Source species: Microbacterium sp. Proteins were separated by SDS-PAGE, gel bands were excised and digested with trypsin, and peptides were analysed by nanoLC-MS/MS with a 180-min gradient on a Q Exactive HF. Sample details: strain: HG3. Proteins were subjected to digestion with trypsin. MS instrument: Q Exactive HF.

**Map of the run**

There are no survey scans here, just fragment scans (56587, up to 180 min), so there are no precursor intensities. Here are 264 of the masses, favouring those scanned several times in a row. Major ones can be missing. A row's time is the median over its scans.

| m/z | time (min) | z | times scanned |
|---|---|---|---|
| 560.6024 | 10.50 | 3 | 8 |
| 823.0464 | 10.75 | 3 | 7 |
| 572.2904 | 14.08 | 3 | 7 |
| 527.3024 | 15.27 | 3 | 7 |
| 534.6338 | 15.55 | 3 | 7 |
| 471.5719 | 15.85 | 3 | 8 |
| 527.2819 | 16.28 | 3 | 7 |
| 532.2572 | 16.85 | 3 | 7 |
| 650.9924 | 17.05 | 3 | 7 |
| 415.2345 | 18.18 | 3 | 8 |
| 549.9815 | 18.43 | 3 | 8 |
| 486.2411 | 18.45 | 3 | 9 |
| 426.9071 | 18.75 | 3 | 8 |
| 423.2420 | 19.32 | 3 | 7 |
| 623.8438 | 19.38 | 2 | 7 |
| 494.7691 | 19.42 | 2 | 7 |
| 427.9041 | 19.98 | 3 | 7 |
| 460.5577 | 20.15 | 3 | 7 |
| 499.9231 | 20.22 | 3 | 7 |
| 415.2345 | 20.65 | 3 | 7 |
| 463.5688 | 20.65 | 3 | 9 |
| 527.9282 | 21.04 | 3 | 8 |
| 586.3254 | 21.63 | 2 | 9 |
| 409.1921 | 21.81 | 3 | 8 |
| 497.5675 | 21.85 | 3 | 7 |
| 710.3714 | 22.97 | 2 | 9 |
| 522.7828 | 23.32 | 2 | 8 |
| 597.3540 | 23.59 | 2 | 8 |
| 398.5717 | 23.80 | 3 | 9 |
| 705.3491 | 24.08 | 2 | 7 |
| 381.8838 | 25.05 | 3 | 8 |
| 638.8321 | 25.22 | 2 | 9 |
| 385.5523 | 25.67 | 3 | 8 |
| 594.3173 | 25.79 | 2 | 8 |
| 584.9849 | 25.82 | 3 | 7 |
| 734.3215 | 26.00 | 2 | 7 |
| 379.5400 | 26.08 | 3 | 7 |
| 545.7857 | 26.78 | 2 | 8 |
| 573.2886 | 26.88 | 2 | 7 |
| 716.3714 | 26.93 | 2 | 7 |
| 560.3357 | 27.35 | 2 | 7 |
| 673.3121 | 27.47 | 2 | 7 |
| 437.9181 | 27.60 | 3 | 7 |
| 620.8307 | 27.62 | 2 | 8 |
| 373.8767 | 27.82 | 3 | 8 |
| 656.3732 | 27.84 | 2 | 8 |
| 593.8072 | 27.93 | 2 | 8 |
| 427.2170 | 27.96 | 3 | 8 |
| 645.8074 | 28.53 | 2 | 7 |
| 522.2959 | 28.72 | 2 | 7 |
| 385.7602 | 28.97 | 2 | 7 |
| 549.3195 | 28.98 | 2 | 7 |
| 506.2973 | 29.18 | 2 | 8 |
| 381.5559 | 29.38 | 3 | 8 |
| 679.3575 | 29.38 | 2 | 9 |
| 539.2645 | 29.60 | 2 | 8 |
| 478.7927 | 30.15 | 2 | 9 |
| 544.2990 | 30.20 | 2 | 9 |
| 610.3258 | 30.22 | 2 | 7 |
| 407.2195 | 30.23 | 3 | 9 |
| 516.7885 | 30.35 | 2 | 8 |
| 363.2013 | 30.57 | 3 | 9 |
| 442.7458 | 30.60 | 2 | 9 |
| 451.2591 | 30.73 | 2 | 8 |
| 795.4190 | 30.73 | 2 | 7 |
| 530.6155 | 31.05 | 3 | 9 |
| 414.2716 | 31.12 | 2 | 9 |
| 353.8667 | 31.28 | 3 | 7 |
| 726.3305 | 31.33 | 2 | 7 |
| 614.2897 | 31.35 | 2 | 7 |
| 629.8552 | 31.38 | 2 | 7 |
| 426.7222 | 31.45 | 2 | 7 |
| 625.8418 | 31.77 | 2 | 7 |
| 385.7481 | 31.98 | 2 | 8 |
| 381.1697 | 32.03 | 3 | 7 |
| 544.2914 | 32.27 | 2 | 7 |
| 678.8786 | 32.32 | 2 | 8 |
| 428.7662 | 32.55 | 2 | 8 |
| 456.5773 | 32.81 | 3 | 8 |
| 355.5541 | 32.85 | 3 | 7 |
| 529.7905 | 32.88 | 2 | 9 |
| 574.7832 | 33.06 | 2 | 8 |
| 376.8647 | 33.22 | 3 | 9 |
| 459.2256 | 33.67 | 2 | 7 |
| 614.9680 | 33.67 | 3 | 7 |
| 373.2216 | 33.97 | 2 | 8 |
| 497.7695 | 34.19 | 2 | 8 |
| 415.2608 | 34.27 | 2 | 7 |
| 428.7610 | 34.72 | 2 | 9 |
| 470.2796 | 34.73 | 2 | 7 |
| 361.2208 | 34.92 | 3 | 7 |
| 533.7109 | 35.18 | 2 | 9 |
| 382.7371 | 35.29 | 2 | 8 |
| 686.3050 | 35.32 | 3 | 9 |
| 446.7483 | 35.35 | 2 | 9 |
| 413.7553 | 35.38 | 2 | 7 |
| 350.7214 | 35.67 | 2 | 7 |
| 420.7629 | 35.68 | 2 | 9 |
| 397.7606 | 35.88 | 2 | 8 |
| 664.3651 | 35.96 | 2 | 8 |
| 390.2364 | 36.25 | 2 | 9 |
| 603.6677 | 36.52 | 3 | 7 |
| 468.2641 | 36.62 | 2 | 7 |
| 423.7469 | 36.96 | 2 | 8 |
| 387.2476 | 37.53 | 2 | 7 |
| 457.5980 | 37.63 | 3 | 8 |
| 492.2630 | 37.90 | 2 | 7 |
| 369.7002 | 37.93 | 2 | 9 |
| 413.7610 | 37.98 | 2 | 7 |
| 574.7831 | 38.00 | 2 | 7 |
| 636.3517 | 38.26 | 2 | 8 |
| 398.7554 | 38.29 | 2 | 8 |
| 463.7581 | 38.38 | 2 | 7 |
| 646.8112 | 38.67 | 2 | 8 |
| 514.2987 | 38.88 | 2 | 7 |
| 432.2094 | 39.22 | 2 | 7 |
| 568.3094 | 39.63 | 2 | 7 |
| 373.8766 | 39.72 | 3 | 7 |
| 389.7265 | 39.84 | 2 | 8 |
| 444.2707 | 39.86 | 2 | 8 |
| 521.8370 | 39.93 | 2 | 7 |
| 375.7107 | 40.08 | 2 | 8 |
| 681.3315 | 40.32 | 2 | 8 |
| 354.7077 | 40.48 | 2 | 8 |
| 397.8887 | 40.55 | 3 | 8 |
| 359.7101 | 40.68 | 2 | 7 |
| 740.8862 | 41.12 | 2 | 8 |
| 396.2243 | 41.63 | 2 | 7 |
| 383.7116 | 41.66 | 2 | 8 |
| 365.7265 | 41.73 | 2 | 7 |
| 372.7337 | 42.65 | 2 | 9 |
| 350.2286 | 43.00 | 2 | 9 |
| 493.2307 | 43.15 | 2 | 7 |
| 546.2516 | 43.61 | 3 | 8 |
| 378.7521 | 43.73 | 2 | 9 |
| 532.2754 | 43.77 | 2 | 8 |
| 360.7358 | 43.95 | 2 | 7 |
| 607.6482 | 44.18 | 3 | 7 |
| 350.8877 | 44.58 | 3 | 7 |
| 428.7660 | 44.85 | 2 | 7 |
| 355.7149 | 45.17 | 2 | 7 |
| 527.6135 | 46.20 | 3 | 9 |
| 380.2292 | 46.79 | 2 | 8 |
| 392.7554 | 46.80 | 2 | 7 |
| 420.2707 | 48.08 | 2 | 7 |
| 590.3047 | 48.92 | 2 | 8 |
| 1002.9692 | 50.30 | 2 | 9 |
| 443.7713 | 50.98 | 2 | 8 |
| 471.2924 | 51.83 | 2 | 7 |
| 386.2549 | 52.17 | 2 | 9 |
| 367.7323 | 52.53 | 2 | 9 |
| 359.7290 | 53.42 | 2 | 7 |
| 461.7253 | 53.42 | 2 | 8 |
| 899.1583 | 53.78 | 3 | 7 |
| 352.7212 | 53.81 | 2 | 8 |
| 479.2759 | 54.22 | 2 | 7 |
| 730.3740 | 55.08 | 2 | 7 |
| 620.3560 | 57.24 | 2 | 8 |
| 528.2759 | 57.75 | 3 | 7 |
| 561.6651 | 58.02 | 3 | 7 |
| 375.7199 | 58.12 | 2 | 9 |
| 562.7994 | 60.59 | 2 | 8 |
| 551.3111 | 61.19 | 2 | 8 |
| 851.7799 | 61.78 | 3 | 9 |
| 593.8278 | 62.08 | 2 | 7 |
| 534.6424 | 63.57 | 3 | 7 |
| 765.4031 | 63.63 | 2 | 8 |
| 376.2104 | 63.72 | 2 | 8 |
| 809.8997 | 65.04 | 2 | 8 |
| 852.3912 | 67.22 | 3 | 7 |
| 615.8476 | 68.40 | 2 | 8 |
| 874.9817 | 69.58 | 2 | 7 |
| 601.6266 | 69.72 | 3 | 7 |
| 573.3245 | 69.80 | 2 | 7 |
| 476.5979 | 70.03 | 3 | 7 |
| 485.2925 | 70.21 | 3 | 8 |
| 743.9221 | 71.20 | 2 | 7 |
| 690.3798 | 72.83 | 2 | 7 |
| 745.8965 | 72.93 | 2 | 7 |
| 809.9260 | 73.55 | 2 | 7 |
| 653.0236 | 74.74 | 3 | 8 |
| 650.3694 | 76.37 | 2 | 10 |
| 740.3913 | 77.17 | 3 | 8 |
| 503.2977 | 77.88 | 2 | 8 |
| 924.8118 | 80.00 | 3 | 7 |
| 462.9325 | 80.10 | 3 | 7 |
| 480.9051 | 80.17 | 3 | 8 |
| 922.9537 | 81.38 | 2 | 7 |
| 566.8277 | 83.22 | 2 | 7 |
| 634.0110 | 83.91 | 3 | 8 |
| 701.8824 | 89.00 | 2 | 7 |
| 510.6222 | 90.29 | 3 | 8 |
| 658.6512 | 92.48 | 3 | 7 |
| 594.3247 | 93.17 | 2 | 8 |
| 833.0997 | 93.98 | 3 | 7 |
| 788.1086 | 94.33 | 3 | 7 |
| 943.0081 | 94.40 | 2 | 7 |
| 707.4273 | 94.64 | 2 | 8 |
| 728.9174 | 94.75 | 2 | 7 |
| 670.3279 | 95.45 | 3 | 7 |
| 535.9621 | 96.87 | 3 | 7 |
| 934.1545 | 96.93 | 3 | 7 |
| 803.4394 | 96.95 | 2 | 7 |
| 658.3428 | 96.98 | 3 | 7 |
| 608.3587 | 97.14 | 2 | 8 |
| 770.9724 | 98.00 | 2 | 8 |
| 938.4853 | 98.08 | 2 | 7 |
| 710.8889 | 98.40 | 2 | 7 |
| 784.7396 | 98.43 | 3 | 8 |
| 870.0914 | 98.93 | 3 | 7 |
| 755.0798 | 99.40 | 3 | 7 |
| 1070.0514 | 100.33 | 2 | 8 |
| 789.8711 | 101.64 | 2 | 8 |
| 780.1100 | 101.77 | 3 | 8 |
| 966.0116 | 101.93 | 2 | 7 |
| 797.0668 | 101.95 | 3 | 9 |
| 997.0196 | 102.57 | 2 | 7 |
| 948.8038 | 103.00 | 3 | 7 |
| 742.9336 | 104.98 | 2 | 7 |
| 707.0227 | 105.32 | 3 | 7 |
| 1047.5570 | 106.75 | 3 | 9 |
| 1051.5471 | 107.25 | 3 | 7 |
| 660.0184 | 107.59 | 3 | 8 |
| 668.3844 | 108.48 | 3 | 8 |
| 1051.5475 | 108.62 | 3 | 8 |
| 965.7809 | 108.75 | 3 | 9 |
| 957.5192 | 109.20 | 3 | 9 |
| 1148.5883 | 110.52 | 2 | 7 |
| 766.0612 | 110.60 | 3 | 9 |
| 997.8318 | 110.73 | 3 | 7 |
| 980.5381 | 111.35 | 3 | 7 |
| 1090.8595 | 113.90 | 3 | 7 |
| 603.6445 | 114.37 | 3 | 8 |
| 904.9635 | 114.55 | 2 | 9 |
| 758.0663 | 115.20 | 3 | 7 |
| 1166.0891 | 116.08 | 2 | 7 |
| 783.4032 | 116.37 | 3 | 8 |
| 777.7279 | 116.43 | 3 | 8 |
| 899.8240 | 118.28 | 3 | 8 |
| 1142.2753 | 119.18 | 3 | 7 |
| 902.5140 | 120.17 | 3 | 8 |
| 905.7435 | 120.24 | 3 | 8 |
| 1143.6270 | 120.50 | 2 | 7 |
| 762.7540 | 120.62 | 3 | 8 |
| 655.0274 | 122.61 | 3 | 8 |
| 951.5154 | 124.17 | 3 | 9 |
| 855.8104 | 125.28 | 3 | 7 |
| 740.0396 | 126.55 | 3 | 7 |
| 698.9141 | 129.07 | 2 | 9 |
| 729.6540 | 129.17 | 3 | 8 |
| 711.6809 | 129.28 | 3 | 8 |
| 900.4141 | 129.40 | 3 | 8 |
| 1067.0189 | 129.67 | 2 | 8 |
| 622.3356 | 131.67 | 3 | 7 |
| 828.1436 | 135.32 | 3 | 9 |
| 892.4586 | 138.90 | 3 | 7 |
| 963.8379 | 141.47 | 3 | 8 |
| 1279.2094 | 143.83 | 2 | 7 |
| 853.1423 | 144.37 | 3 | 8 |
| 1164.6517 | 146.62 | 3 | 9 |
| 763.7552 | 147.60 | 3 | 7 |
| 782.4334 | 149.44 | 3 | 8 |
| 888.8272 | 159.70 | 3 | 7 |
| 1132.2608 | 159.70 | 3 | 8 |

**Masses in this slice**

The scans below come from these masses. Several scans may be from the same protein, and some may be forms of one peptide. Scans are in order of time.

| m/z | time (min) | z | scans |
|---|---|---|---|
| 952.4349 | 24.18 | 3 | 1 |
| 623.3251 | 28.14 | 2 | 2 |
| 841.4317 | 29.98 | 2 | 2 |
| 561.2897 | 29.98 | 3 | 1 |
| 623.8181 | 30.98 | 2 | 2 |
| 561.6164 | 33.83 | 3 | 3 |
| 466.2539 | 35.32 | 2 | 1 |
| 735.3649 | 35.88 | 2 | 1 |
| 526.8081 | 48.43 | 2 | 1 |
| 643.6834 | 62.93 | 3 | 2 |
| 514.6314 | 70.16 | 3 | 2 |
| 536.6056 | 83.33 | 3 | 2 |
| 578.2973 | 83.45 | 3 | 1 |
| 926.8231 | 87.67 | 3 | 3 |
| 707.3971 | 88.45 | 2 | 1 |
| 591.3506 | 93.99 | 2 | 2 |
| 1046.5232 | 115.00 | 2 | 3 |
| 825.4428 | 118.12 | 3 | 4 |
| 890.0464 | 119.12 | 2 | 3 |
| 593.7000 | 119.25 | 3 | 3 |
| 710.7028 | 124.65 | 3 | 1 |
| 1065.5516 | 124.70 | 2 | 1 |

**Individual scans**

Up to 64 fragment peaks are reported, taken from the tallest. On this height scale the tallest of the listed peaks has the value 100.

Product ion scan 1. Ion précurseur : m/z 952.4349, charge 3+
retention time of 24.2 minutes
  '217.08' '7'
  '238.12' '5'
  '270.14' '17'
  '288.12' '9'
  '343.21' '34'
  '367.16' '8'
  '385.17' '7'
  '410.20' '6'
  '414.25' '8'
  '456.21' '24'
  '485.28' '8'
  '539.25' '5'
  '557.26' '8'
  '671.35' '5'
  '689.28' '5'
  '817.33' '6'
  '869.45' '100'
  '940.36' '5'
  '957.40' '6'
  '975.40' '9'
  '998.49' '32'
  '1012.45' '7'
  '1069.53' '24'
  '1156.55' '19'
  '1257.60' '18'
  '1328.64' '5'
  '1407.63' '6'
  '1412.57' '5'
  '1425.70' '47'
ID: SETQNEQSAPASEAPATSAEPTGEAAPAR
Conf.: 99%
Lower-ranked matches: none
Ions assigned:
217.08: b2
270.14: PAT internal
288.12: ASE internal
343.21: y3
385.17: PASE internal
414.25: y4
456.21: PASEA internal
485.28: y5
557.26: PATSAE internal
671.35: y7
689.28: b6
817.33: b7
869.45: y9
957.40: b9-H2O
975.40: b9
998.49: y10
1069.53: y11
1156.55: y12
1257.60: y13
1328.64: y14
1412.57: b14-H2O
1425.70: y15

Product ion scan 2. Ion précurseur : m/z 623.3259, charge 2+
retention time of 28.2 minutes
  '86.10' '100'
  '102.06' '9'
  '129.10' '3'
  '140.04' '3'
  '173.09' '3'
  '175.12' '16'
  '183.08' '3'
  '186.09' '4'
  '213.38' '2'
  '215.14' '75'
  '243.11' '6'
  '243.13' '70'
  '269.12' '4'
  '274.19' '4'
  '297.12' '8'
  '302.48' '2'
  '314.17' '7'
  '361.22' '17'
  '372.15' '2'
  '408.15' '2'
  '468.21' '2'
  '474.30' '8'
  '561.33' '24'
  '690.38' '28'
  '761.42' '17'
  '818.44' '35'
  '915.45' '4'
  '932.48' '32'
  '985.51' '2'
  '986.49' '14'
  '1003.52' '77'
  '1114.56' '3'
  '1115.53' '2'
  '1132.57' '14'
ID: IEANGAESISVR
Conf.: 99%
Lower-ranked matches: none
From: Homoserine dehydrogenase (F6W70_06435, A0AAD3ZZJ3, Microbacterium maritypicum)
Ions assigned:
86.10: immonium L/I
102.06: immonium E
175.12: y1
186.09: AN internal
215.14: a2
243.11: ANG internal
243.13: b2
274.19: y2
314.17: b3
361.22: y3
372.15: EANG internal
468.21: b5-NH3
474.30: y4
561.33: y5
690.38: y6
761.42: y7
818.44: y8
915.45: y9-NH3
932.48: y9
985.51: y10-H2O
986.49: y10-NH3
1003.52: y10
1114.56: y11-H2O
1115.53: y11-NH3
1132.57: y11

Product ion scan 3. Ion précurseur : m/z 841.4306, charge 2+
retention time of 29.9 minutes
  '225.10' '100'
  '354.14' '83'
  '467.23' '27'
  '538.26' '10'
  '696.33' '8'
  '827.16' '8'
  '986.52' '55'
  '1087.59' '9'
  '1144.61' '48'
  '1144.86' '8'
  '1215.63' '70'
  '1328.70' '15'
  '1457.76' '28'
ID: SHEIAGTPTVEINGTR
Conf.: 90%
Lower-ranked matches: none
Ions assigned:
225.10: b2
354.14: b3
467.23: b4
538.26: b5
696.33: b7
986.52: y9
1087.59: y10
1144.61: y11
1215.63: y12
1328.70: y13
1457.76: y14

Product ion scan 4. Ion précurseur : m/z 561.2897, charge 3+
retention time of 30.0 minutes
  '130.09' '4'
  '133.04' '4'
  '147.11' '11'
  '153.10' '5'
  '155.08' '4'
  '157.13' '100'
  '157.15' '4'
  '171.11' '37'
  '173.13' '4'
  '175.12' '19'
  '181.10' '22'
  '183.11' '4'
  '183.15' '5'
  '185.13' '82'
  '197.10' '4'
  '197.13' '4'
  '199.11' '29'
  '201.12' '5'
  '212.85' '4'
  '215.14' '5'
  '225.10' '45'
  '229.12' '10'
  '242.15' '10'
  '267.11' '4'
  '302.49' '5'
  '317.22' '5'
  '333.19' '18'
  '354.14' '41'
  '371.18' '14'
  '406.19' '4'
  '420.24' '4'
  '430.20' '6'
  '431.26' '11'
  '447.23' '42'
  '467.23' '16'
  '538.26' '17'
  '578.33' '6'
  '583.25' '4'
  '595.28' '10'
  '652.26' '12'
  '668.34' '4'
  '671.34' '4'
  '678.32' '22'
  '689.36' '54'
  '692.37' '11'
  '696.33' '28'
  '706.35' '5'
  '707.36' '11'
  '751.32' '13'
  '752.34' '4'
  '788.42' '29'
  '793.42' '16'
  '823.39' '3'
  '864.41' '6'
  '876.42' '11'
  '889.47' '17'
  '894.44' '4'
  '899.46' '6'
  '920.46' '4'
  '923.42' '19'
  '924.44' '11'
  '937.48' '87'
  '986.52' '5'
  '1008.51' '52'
The same neutral mass as scan 3, in a different charge state and at about the same time. Recurring here: that scan's b2, b3, b4, b5, b7 and y9.
ID: SHEIAGTPTVEINGTR
Conf.: 99%
Lower-ranked matches: none
Ions assigned:
175.12: y1
197.10: a2
225.10: b2
333.19: y3
354.14: b3
430.20: y4-NH3
447.23: y4
467.23: b4
538.26: b5
595.28: b6
671.34: y6-H2O
678.32: b7-H2O
689.36: y6
696.33: b7
788.42: y7
876.42: b9-H2O
889.47: y8
986.52: y9
Probably co-isolated: IAGSTNFNGIK (2+), giving y1 147.11, b2 185.13, b3 242.15, y3 317.22, y4 431.26, y5 578.33, y6 692.37, y7 793.42, y9 937.48, y10 1008.51

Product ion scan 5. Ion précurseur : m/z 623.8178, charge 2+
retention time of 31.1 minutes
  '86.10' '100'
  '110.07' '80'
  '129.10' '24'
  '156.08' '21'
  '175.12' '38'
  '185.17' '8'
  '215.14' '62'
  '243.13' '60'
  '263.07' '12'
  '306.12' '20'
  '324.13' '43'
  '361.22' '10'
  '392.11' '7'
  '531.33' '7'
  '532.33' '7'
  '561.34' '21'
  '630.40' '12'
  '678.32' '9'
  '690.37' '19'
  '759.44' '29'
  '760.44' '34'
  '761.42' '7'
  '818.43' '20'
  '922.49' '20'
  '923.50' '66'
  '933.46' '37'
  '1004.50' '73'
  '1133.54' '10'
Against scan 2, the neutral mass is about 0.98 Da heavier. Recurring here: that scan's b2, y1, y3, y5, y6, y7 and y8. Moved by the same mass: scan 2's y9 to 933.46, y10 to 1004.50, y11 to 1133.54.
ID: IEAN(+0.98)GAESISVR
Conf.: 99%
Lower-ranked matches: none
From: Homoserine dehydrogenase (F6W70_06435, A0AAD3ZZJ3, Microbacterium maritypicum)
Ions assigned:
86.10: immonium L/I
175.12: y1
215.14: a2
243.13: b2
361.22: y3
561.34: y5
690.37: y6
761.42: y7
818.43: y8
933.46: y9
1004.50: y10
1133.54: y11

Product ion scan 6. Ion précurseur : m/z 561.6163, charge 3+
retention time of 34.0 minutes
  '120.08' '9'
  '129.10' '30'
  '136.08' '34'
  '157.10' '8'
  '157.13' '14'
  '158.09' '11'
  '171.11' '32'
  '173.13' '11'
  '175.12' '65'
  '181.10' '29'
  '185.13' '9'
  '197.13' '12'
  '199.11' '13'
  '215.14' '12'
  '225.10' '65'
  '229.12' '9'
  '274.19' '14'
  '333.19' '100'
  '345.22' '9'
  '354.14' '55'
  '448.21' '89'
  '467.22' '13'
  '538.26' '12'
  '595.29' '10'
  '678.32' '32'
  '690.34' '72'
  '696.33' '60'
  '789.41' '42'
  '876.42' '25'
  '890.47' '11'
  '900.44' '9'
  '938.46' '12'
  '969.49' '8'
Compared with scan 4, this peptide measures about 0.98 Da heavier. The peaks in common include that scan's b2, b3, b4, b5, b7, y1 and y3. Shifted by that mass: scan 4's y4 to 448.21, y6 to 690.34, y7 to 789.41.
ID: SHEIAGTPTVEIN(+0.98)GTR
Conf.: 99%
Lower-ranked matches: none
Ions assigned:
157.13: IA-CO internal
158.09: y1-NH3
171.11: TP-CO internal
175.12: y1
181.10: TP-H2O internal
185.13: IA internal
199.11: TP internal
225.10: b2
229.12: VE internal
333.19: y3
354.14: b3
448.21: y4
467.22: b4
538.26: b5
678.32: b7-H2O
690.34: y6
696.33: b7
789.41: y7
876.42: b9-H2O
969.49: y9-H2O

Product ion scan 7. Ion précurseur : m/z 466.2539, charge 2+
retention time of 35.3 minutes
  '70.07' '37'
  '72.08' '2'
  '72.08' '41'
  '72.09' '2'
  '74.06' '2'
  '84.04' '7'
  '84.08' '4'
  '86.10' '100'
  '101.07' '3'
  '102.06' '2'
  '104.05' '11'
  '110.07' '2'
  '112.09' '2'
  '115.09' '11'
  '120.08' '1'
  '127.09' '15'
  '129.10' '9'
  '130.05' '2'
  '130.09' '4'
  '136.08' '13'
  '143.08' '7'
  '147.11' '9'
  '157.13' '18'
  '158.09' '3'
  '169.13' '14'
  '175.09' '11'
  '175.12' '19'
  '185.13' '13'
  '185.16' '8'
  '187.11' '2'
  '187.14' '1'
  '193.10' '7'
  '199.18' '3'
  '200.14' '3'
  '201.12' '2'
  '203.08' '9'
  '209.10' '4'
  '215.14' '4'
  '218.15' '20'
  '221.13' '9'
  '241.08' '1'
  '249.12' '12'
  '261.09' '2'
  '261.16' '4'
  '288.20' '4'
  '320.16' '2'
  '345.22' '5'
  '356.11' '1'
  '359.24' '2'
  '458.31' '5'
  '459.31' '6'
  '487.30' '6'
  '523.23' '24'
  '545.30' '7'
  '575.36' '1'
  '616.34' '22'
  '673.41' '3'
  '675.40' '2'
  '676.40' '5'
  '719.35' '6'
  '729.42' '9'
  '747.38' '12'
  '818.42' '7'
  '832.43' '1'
ID: LAMEQALR
Conf.: 99%
Lower-ranked matches: none
Ions assigned:
84.04: immonium E-H2O
86.10: immonium L/I
101.07: immonium Q
102.06: immonium E
104.05: immonium M
112.09: immonium R-NH3
157.13: a2
158.09: y1-NH3
175.12: y1
185.13: b2
288.20: y2
359.24: y3
487.30: y4
616.34: y5
747.38: y6
818.42: y7

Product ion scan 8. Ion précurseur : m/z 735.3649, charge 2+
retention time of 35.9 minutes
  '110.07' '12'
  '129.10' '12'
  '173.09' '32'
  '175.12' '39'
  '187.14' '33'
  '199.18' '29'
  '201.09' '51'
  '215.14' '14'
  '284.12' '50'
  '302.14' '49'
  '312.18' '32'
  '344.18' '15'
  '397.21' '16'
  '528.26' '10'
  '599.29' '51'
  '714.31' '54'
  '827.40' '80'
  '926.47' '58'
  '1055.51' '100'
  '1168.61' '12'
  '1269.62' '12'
ID: AETIEVLDASEHR
Conf.: 99%
Lower-ranked matches: none
Ions assigned:
110.07: immonium H
173.09: a2
175.12: y1
187.14: TI-CO internal
201.09: b2
215.14: TI internal
284.12: b3-H2O
302.14: b3
312.18: y2
344.18: ETI internal
397.21: b4-H2O
528.26: y4
599.29: y5
714.31: y6
827.40: y7
926.47: y8
1055.51: y9
1168.61: y10
1269.62: y11

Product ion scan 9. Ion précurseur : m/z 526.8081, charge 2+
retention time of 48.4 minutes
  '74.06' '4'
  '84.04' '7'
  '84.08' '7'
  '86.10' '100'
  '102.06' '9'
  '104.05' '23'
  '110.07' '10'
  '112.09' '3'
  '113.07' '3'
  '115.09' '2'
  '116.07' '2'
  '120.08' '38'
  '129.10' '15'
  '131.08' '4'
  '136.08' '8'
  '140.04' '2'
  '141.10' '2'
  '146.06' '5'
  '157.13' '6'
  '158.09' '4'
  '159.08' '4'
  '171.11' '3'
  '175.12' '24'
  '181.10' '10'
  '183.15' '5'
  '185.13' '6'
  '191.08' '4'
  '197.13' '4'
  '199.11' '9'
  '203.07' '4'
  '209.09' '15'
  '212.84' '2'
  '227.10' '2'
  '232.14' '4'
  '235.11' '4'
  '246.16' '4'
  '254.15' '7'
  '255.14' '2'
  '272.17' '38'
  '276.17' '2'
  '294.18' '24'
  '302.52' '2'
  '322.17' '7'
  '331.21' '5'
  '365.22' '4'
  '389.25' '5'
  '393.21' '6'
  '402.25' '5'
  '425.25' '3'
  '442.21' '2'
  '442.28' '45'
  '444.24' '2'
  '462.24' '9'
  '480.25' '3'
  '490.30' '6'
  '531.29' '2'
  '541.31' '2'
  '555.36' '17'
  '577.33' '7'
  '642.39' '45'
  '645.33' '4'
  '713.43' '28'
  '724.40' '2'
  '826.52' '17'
ID: EPLASLPVAR
Conf.: 99%
Lower-ranked matches: none
From: AAA family ATPase (PWF71_12555, A0AAJ5VEP0, Microbacterium maritypicum)
Ions assigned:
84.04: immonium E-H2O
86.10: immonium L/I
102.06: a1
112.09: immonium R-NH3
157.13: LA-CO internal
158.09: y1-NH3
171.11: VA internal
175.12: y1
185.13: LA internal
197.13: PV internal
199.11: a2
209.09: b2-H2O
227.10: b2
246.16: y2
322.17: b3-H2O
393.21: b4-H2O
425.25: y4-NH3
442.28: y4
480.25: b5-H2O
555.36: y5
642.39: y6
713.43: y7
826.52: y8
Probably co-isolated: GTAGHDSIDFSTLTR (3+), giving b2 159.08, y2 276.17, y3 389.25, y4 490.30, y5 577.33, y6 724.40

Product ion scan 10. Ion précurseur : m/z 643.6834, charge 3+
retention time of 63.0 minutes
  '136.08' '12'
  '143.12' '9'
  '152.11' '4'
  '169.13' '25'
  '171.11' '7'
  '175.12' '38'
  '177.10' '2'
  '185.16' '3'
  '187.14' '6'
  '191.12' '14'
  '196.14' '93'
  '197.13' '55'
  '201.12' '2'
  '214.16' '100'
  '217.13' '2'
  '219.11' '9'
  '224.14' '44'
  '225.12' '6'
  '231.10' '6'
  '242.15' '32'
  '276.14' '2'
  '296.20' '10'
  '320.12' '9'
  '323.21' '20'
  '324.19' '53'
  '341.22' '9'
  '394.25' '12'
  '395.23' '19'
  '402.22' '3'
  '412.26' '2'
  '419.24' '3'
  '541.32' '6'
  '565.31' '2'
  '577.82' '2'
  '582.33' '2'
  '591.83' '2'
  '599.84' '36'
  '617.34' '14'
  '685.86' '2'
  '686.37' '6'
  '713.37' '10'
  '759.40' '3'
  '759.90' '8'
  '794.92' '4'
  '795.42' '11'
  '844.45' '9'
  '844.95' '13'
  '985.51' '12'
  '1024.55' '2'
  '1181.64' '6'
ID: QIVAFGDPVTQRPTPFR
Conf.: 99%
Lower-ranked matches: none
From: AAA family ATPase (PWF71_12555, A0AAJ5VEP0, Microbacterium maritypicum)
Ions assigned:
143.12: VA-CO internal
169.13: PV-CO internal
171.11: VA internal
175.12: y1
191.12: AF-CO internal
197.13: PV internal
201.12: VT internal
214.16: a2
219.11: AF internal
224.14: b2-H2O
225.12: b2-NH3
242.15: b2
276.14: AFG internal
320.12: FGD internal
323.21: b3-H2O
324.19: b3-NH3
341.22: b3
394.25: b4-H2O
395.23: b4-NH3
402.22: y3-NH3
412.26: b4
419.24: y3
541.32: b5-H2O
582.33: PVTQR internal
599.84: y10 2+
617.34: y5
685.86: y12 2+
713.37: b7-H2O
759.40: y13 2+
794.92: y14 2+
795.42: b15-H2O 2+
844.45: y15 2+
844.95: y15 2+ isotope
985.51: y8-NH3
1181.64: y10-NH3

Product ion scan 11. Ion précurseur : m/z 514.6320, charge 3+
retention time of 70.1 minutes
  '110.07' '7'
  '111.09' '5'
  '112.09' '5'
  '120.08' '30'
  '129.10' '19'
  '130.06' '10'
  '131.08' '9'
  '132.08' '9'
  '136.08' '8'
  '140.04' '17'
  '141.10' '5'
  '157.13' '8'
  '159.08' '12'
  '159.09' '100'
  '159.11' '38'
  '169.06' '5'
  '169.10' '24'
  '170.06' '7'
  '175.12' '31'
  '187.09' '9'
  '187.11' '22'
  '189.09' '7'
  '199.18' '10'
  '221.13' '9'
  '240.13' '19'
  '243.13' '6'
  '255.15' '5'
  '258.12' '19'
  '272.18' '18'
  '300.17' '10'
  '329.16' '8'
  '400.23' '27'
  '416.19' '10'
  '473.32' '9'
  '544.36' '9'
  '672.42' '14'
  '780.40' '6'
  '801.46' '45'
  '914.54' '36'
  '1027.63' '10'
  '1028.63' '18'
ID: VSAAWLIEQAGIRK
Conf.: 99%
Lower-ranked matches: none
From: UDP-N-acetylmuramate dehydrogenase (NMQ05_14410, A0ACD4B494, Microbacterium maritypicum)
Ions assigned:
112.09: immonium R-NH3
129.10: y1-H2O
131.08: SA-CO internal
159.08: SA internal
159.09: immonium W
159.11: a2
169.10: b2-H2O
187.11: b2
240.13: b3-H2O
258.12: AW internal
272.18: WL-CO internal
300.17: WL internal
329.16: AAW internal
416.19: SAAW internal
473.32: y4
544.36: y5
801.46: y7
914.54: y8
1027.63: y9

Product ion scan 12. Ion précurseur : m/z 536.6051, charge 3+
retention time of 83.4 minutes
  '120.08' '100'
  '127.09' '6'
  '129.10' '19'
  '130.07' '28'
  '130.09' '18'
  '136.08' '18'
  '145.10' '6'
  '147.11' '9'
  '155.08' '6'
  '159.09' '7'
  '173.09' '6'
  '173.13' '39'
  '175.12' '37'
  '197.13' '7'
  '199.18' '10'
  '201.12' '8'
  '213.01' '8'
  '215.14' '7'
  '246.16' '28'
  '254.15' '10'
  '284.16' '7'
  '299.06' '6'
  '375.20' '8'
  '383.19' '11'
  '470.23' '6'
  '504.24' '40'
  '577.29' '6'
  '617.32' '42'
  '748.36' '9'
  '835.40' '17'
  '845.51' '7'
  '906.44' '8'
ID: EGITSITASMIEEAR
Conf.: 99%
Lower-ranked matches: none
From: Homoserine dehydrogenase (F6W70_06435, A0AAD3ZZJ3, Microbacterium maritypicum)
Ions assigned:
175.12: y1
246.16: y2
375.20: y3
383.19: b4-H2O
504.24: y4
617.32: y5
748.36: y6
835.40: y7
906.44: y8

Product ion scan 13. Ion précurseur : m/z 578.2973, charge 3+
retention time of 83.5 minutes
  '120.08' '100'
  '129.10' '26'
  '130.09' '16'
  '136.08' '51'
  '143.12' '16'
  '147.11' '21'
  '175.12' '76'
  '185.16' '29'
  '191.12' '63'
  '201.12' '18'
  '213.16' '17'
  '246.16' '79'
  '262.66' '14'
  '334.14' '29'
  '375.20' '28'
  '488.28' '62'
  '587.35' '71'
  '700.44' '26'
ID: AFDAVEDGEVIVIEAR
Conf.: 90%
Lower-ranked matches: none
Ions assigned:
120.08: immonium F
175.12: y1
185.16: VI-CO internal
191.12: a2
213.16: VI internal
246.16: y2
334.14: b3
375.20: y3
488.28: y4
587.35: y5
700.44: y6

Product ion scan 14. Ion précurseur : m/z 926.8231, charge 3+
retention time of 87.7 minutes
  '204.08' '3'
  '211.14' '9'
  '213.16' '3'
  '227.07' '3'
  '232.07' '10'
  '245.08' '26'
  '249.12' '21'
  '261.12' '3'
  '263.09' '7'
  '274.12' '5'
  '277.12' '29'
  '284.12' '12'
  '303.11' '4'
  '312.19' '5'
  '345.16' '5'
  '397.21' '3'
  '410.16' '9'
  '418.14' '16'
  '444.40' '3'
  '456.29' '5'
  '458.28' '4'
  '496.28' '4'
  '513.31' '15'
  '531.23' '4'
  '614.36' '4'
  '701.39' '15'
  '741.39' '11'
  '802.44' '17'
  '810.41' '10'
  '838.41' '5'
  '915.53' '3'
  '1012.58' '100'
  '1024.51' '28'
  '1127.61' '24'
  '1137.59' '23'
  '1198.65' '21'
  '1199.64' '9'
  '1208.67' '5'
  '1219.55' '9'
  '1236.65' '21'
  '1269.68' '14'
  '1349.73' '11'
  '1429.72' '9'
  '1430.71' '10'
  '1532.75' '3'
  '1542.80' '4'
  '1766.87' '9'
ID: TSLRPGEPADIVLC(+57.02)AADPLTSTGPALR
Conf.: 99%
Lower-ranked matches: none
Ions assigned:
204.08: C(+57.02)A-CO internal
211.14: PL internal
213.16: IV internal
232.07: C(+57.02)A internal
274.12: LC(+57.02) internal
284.12: PGE internal
303.11: C(+57.02)AA internal
312.19: PLT internal
345.16: LC(+57.02)A internal
418.14: C(+57.02)AAD internal
456.29: y4
458.28: b4
496.28: PADIV internal
513.31: y5
614.36: y6
701.39: y7
741.39: b7
802.44: y8
915.53: y9
1012.58: y10
1024.51: b10
1127.61: y11
1137.59: b11
1198.65: y12
1208.67: a12
1236.65: b12
1269.68: y13
1349.73: b13
1429.72: y14
1430.71: y14 isotope
1542.80: y15
1766.87: b17

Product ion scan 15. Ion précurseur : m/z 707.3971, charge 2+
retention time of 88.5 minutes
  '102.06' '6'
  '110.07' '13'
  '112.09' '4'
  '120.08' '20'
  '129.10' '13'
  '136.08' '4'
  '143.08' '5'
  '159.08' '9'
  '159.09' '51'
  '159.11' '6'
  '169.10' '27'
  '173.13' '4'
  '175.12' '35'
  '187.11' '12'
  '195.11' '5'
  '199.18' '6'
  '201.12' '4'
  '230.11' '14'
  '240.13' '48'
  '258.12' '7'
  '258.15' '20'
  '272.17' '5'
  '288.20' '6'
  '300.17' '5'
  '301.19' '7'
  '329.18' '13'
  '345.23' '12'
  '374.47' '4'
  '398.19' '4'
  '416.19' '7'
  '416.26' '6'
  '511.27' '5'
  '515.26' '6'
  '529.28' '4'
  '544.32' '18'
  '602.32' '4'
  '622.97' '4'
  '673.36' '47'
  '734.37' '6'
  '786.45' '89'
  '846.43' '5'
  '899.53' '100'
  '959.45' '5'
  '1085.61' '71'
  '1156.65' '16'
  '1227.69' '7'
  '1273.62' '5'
Against scan 11, this peptide measures about 128.09 Da lighter. The peaks in common include scan 11's b2. Moved by the same mass: that scan's y4 to 345.23 (y3 here), y5 to 416.26 (y4 here), y7 to 673.36 (y6 here), y8 to 786.45 (y7 here), y9 to 899.53 (y8 here).
ID: VSAAWLIEQAGIR
Conf.: 99%
Lower-ranked matches: none
From: UDP-N-acetylmuramate dehydrogenase (NMQ05_14410, A0ACD4B494, Microbacterium maritypicum)
Ions assigned:
102.06: immonium E
112.09: immonium R-NH3
143.08: AA internal
159.08: SA internal
159.09: immonium W
159.11: a2
169.10: b2-H2O
175.12: y1
187.11: b2
230.11: SAA internal
240.13: b3-H2O
258.15: b3
272.17: WL-CO internal
288.20: y2
300.17: WL internal
301.19: a4
329.18: b4
345.23: y3
416.19: SAAW internal
416.26: y4
515.26: b5
544.32: y5
673.36: y6
786.45: y7
899.53: y8
1085.61: y9
1156.65: y10
1227.69: y11

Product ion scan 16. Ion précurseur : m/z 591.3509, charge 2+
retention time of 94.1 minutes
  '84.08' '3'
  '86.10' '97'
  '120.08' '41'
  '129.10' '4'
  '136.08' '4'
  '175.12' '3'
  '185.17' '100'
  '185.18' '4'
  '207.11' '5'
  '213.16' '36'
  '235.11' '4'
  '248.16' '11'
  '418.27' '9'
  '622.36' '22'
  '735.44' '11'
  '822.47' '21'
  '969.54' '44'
ID: VIFSLGFGLTK
Conf.: 99%
Lower-ranked matches: none
From: AAA family ATPase (PWF71_12555, A0AAJ5VEP0, Microbacterium maritypicum)
Ions assigned:
84.08: immonium K-NH3
86.10: immonium L/I
120.08: immonium F
129.10: y1-H2O
185.17: a2
207.11: FS-CO internal
213.16: b2
235.11: FS internal
248.16: y2
418.27: y4
622.36: y6
735.44: y7
822.47: y8
969.54: y9

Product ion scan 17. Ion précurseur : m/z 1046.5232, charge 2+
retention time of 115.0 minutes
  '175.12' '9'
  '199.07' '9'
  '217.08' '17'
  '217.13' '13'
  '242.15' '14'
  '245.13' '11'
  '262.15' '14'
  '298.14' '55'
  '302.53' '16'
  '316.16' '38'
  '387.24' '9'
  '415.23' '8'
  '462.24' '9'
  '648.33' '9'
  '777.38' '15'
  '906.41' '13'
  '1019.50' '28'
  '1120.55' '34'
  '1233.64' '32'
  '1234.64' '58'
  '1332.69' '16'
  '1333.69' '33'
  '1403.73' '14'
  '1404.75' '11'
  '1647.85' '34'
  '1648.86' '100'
ID: DTVEPFAVLTLEESVAESR
Conf.: 99%
Lower-ranked matches: none
From: AAA family ATPase (PWF71_12555, A0AAJ5VEP0, Microbacterium maritypicum)
Ions assigned:
175.12: y1
199.07: b2-H2O
217.08: b2
245.13: y2-NH3
262.15: y2
298.14: b3-H2O
415.23: PFAV internal
462.24: y4
648.33: y6
777.38: y7
906.41: y8
1019.50: y9
1120.55: y10
1233.64: y11
1332.69: y12
1403.73: y13
1647.85: y15

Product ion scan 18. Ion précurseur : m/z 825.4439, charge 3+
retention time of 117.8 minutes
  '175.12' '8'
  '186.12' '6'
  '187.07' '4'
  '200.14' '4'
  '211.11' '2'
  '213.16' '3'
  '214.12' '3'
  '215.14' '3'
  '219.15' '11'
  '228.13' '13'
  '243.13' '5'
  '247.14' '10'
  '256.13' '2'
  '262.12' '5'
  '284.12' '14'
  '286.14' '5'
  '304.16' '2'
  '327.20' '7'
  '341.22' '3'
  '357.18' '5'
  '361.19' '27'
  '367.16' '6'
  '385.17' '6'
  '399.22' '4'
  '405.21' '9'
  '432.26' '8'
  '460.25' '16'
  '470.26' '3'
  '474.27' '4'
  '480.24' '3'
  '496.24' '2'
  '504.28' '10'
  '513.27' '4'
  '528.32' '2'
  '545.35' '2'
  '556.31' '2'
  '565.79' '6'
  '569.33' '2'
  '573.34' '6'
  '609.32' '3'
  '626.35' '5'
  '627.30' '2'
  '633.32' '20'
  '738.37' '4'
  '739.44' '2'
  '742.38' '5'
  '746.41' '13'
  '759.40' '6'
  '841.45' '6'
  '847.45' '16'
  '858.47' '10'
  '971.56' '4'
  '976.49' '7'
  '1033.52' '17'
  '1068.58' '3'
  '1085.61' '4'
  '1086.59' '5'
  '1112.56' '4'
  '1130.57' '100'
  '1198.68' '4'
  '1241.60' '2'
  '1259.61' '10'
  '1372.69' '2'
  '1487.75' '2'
ID: none found

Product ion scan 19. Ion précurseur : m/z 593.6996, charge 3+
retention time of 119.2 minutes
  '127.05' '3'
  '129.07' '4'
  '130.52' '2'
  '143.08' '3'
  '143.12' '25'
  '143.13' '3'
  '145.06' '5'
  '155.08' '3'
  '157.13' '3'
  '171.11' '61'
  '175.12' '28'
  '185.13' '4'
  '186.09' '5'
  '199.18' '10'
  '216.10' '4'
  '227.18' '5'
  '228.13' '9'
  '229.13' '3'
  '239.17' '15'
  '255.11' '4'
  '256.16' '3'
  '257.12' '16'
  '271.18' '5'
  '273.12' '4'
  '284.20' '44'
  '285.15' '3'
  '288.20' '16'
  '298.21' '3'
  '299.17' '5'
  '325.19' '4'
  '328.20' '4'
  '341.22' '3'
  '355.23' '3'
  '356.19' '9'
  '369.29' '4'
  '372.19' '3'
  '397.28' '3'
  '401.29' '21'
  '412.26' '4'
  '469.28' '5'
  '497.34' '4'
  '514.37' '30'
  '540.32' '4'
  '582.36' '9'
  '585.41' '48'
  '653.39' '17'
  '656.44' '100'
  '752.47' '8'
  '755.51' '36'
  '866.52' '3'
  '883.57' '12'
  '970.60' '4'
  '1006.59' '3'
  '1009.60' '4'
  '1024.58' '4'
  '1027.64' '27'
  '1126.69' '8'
ID: VALLGAGAVGSQVAALLLR
Conf.: 99%
Lower-ranked matches: none
From: Homoserine dehydrogenase (F6W70_06435, A0AAD3ZZJ3, Microbacterium maritypicum)
Ions assigned:
127.05: GS-H2O internal
129.07: GA internal
143.08: AA internal
143.12: a2
145.06: GS internal
157.13: AL-CO internal
171.11: b2
175.12: y1
185.13: AL internal
186.09: GAG internal
199.18: LL-CO internal
216.10: SQ internal
227.18: LL internal
228.13: QV internal
255.11: GSQ-H2O internal
256.16: AAL internal
257.12: GAGA internal
271.18: y2-NH3
273.12: GSQ internal
284.20: b3
288.20: y2
298.21: ALL internal
299.17: QVA internal
355.23: ALLG internal
369.29: a4
372.19: VGSQ internal
397.28: b4
401.29: y3
497.34: y4-NH3
514.37: y4
582.36: b7
585.41: y5
653.39: b8
656.44: y6
752.47: b9
755.51: y7
883.57: y8
970.60: y9
1024.58: b12
1126.69: y11

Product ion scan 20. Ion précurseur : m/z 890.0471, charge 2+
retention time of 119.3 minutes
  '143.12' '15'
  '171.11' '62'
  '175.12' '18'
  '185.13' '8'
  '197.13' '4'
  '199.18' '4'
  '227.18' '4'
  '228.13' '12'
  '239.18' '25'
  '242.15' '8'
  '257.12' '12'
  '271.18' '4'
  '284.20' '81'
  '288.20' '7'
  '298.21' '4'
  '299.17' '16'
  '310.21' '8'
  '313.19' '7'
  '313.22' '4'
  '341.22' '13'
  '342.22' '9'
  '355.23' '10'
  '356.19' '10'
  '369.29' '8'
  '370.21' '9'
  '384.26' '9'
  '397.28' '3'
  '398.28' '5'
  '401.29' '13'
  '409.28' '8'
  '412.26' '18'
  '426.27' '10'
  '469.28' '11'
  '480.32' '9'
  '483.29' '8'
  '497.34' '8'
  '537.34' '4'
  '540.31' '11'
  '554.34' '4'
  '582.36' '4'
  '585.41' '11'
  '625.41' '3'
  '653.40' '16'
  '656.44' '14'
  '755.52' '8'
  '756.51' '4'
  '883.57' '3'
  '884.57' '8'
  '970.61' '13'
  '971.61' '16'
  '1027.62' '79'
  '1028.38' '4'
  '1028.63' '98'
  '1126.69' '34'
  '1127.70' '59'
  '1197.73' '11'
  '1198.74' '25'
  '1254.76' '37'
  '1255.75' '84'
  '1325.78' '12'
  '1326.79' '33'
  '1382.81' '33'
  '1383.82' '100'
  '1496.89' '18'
Same neutral mass as scan 19, at another charge and at about the same time. Shared peaks include that scan's y2, y3, y5, y6, y7, y8, y9 and y11.
ID: VALLGAGAVGSQVAALLLR
Conf.: 99%
Lower-ranked matches: none
From: Homoserine dehydrogenase (F6W70_06435, A0AAD3ZZJ3, Microbacterium maritypicum)
Ions assigned:
143.12: a2
171.11: b2
175.12: y1
185.13: AL internal
199.18: LL-CO internal
227.18: LL internal
228.13: QV internal
242.15: LGA internal
257.12: GAGA internal
271.18: y2-NH3
284.20: b3
288.20: y2
298.21: ALL internal
299.17: QVA internal
355.23: ALLG internal
369.29: a4
370.21: QVAA internal
384.26: y3-NH3
397.28: b4
401.29: y3
497.34: y4-NH3
582.36: b7
585.41: y5
625.41: a8
653.40: b8
656.44: y6
755.52: y7
883.57: y8
970.61: y9
971.61: y9 isotope
1027.62: y10
1028.63: y10 isotope
1126.69: y11
1197.73: y12
1254.76: y13
1325.78: y14
1382.81: y15

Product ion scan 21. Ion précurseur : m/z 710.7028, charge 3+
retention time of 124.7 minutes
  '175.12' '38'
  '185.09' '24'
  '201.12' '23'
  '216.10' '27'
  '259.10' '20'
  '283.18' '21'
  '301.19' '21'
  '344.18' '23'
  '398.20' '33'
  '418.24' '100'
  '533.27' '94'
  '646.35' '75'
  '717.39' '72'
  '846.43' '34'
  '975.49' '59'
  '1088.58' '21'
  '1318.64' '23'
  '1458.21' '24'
ID: GGTLSPSIVTELEEALDTAAR
Conf.: 99%
Lower-ranked matches: none
Ions assigned:
175.12: y1
185.09: SP internal
201.12: LS internal
216.10: b3
259.10: EE internal
344.18: TEL internal
398.20: b5-H2O
418.24: y4
533.27: y5
646.35: y6
717.39: y7
846.43: y8
975.49: y9
1088.58: y10
1318.64: y12

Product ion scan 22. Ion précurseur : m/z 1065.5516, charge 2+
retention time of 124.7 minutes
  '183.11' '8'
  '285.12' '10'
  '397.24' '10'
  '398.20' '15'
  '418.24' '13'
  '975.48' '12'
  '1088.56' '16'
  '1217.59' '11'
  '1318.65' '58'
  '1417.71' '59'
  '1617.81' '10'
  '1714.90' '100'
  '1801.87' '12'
Same neutral mass as scan 21, in a different charge state and at about the same time. Shared peaks include that scan's y4, y9, y10 and y12.
ID: GGTLSPSIVTELEEALDTAAR
Conf.: 90%
Lower-ranked matches: none
Ions assigned:
397.24: PSIV internal
398.20: b5-H2O
418.24: y4
975.48: y9
1088.56: y10
1217.59: y11
1318.65: y12
1417.71: y13
1617.81: y15
1714.90: y16

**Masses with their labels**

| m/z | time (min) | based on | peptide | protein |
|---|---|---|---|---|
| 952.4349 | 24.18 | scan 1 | SETQNEQSAPASEAPATSAEPTGEAAPAR | - |
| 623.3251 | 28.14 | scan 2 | IEANGAESISVR | Homoserine dehydrogenase (A0AAD3ZZJ3) |
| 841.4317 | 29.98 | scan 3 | SHEIAGTPTVEINGTR | - |
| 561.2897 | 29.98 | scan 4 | SHEIAGTPTVEINGTR | - |
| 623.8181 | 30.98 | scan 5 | IEAN(+0.98)GAESISVR | Homoserine dehydrogenase (A0AAD3ZZJ3) |
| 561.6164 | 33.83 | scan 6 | SHEIAGTPTVEIN(+0.98)GTR | - |
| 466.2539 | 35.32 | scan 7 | LAMEQALR | - |
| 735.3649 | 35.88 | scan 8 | AETIEVLDASEHR | - |
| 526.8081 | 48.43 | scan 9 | EPLASLPVAR | AAA family ATPase (A0AAJ5VEP0) |
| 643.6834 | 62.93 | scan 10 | QIVAFGDPVTQRPTPFR | AAA family ATPase (A0AAJ5VEP0) |
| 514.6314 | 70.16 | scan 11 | VSAAWLIEQAGIRK | UDP-N-acetylmuramate dehydrogenase (A0ACD4B494) |
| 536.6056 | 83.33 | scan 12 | EGITSITASMIEEAR | Homoserine dehydrogenase (A0AAD3ZZJ3) |
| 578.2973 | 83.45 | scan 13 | AFDAVEDGEVIVIEAR | - |
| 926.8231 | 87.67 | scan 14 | TSLRPGEPADIVLC(+57.02)AADPLTSTGPALR | - |
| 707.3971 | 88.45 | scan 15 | VSAAWLIEQAGIR | UDP-N-acetylmuramate dehydrogenase (A0ACD4B494) |
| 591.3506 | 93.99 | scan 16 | VIFSLGFGLTK | AAA family ATPase (A0AAJ5VEP0) |
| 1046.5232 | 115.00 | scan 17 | DTVEPFAVLTLEESVAESR | AAA family ATPase (A0AAJ5VEP0) |
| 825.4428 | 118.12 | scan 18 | no label | - |
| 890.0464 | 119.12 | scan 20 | VALLGAGAVGSQVAALLLR | Homoserine dehydrogenase (A0AAD3ZZJ3) |
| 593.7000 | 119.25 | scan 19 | VALLGAGAVGSQVAALLLR | Homoserine dehydrogenase (A0AAD3ZZJ3) |
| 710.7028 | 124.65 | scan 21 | GGTLSPSIVTELEEALDTAAR | - |
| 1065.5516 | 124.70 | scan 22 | GGTLSPSIVTELEEALDTAAR | - |

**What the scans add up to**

- Scans 2, 5, 12, 19 and 20: 3 peptides of Homoserine dehydrogenase (F6W70_06435, A0AAD3ZZJ3, Microbacterium maritypicum). These scans cover residues 9-27, 227-241 and 256-267 of its 434 residues.
- Scans 9, 10, 16 and 17: 4 peptides of AAA family ATPase (PWF71_12555, A0AAJ5VEP0, Microbacterium maritypicum). These scans cover residues 631-640, 835-851, 1002-1020 and 1023-1033 of its 1222 residues.
- Scans 11 and 15: 2 peptides of UDP-N-acetylmuramate dehydrogenase (NMQ05_14410, A0ACD4B494, Microbacterium maritypicum). These scans cover residues 304-317 of its 377 residues.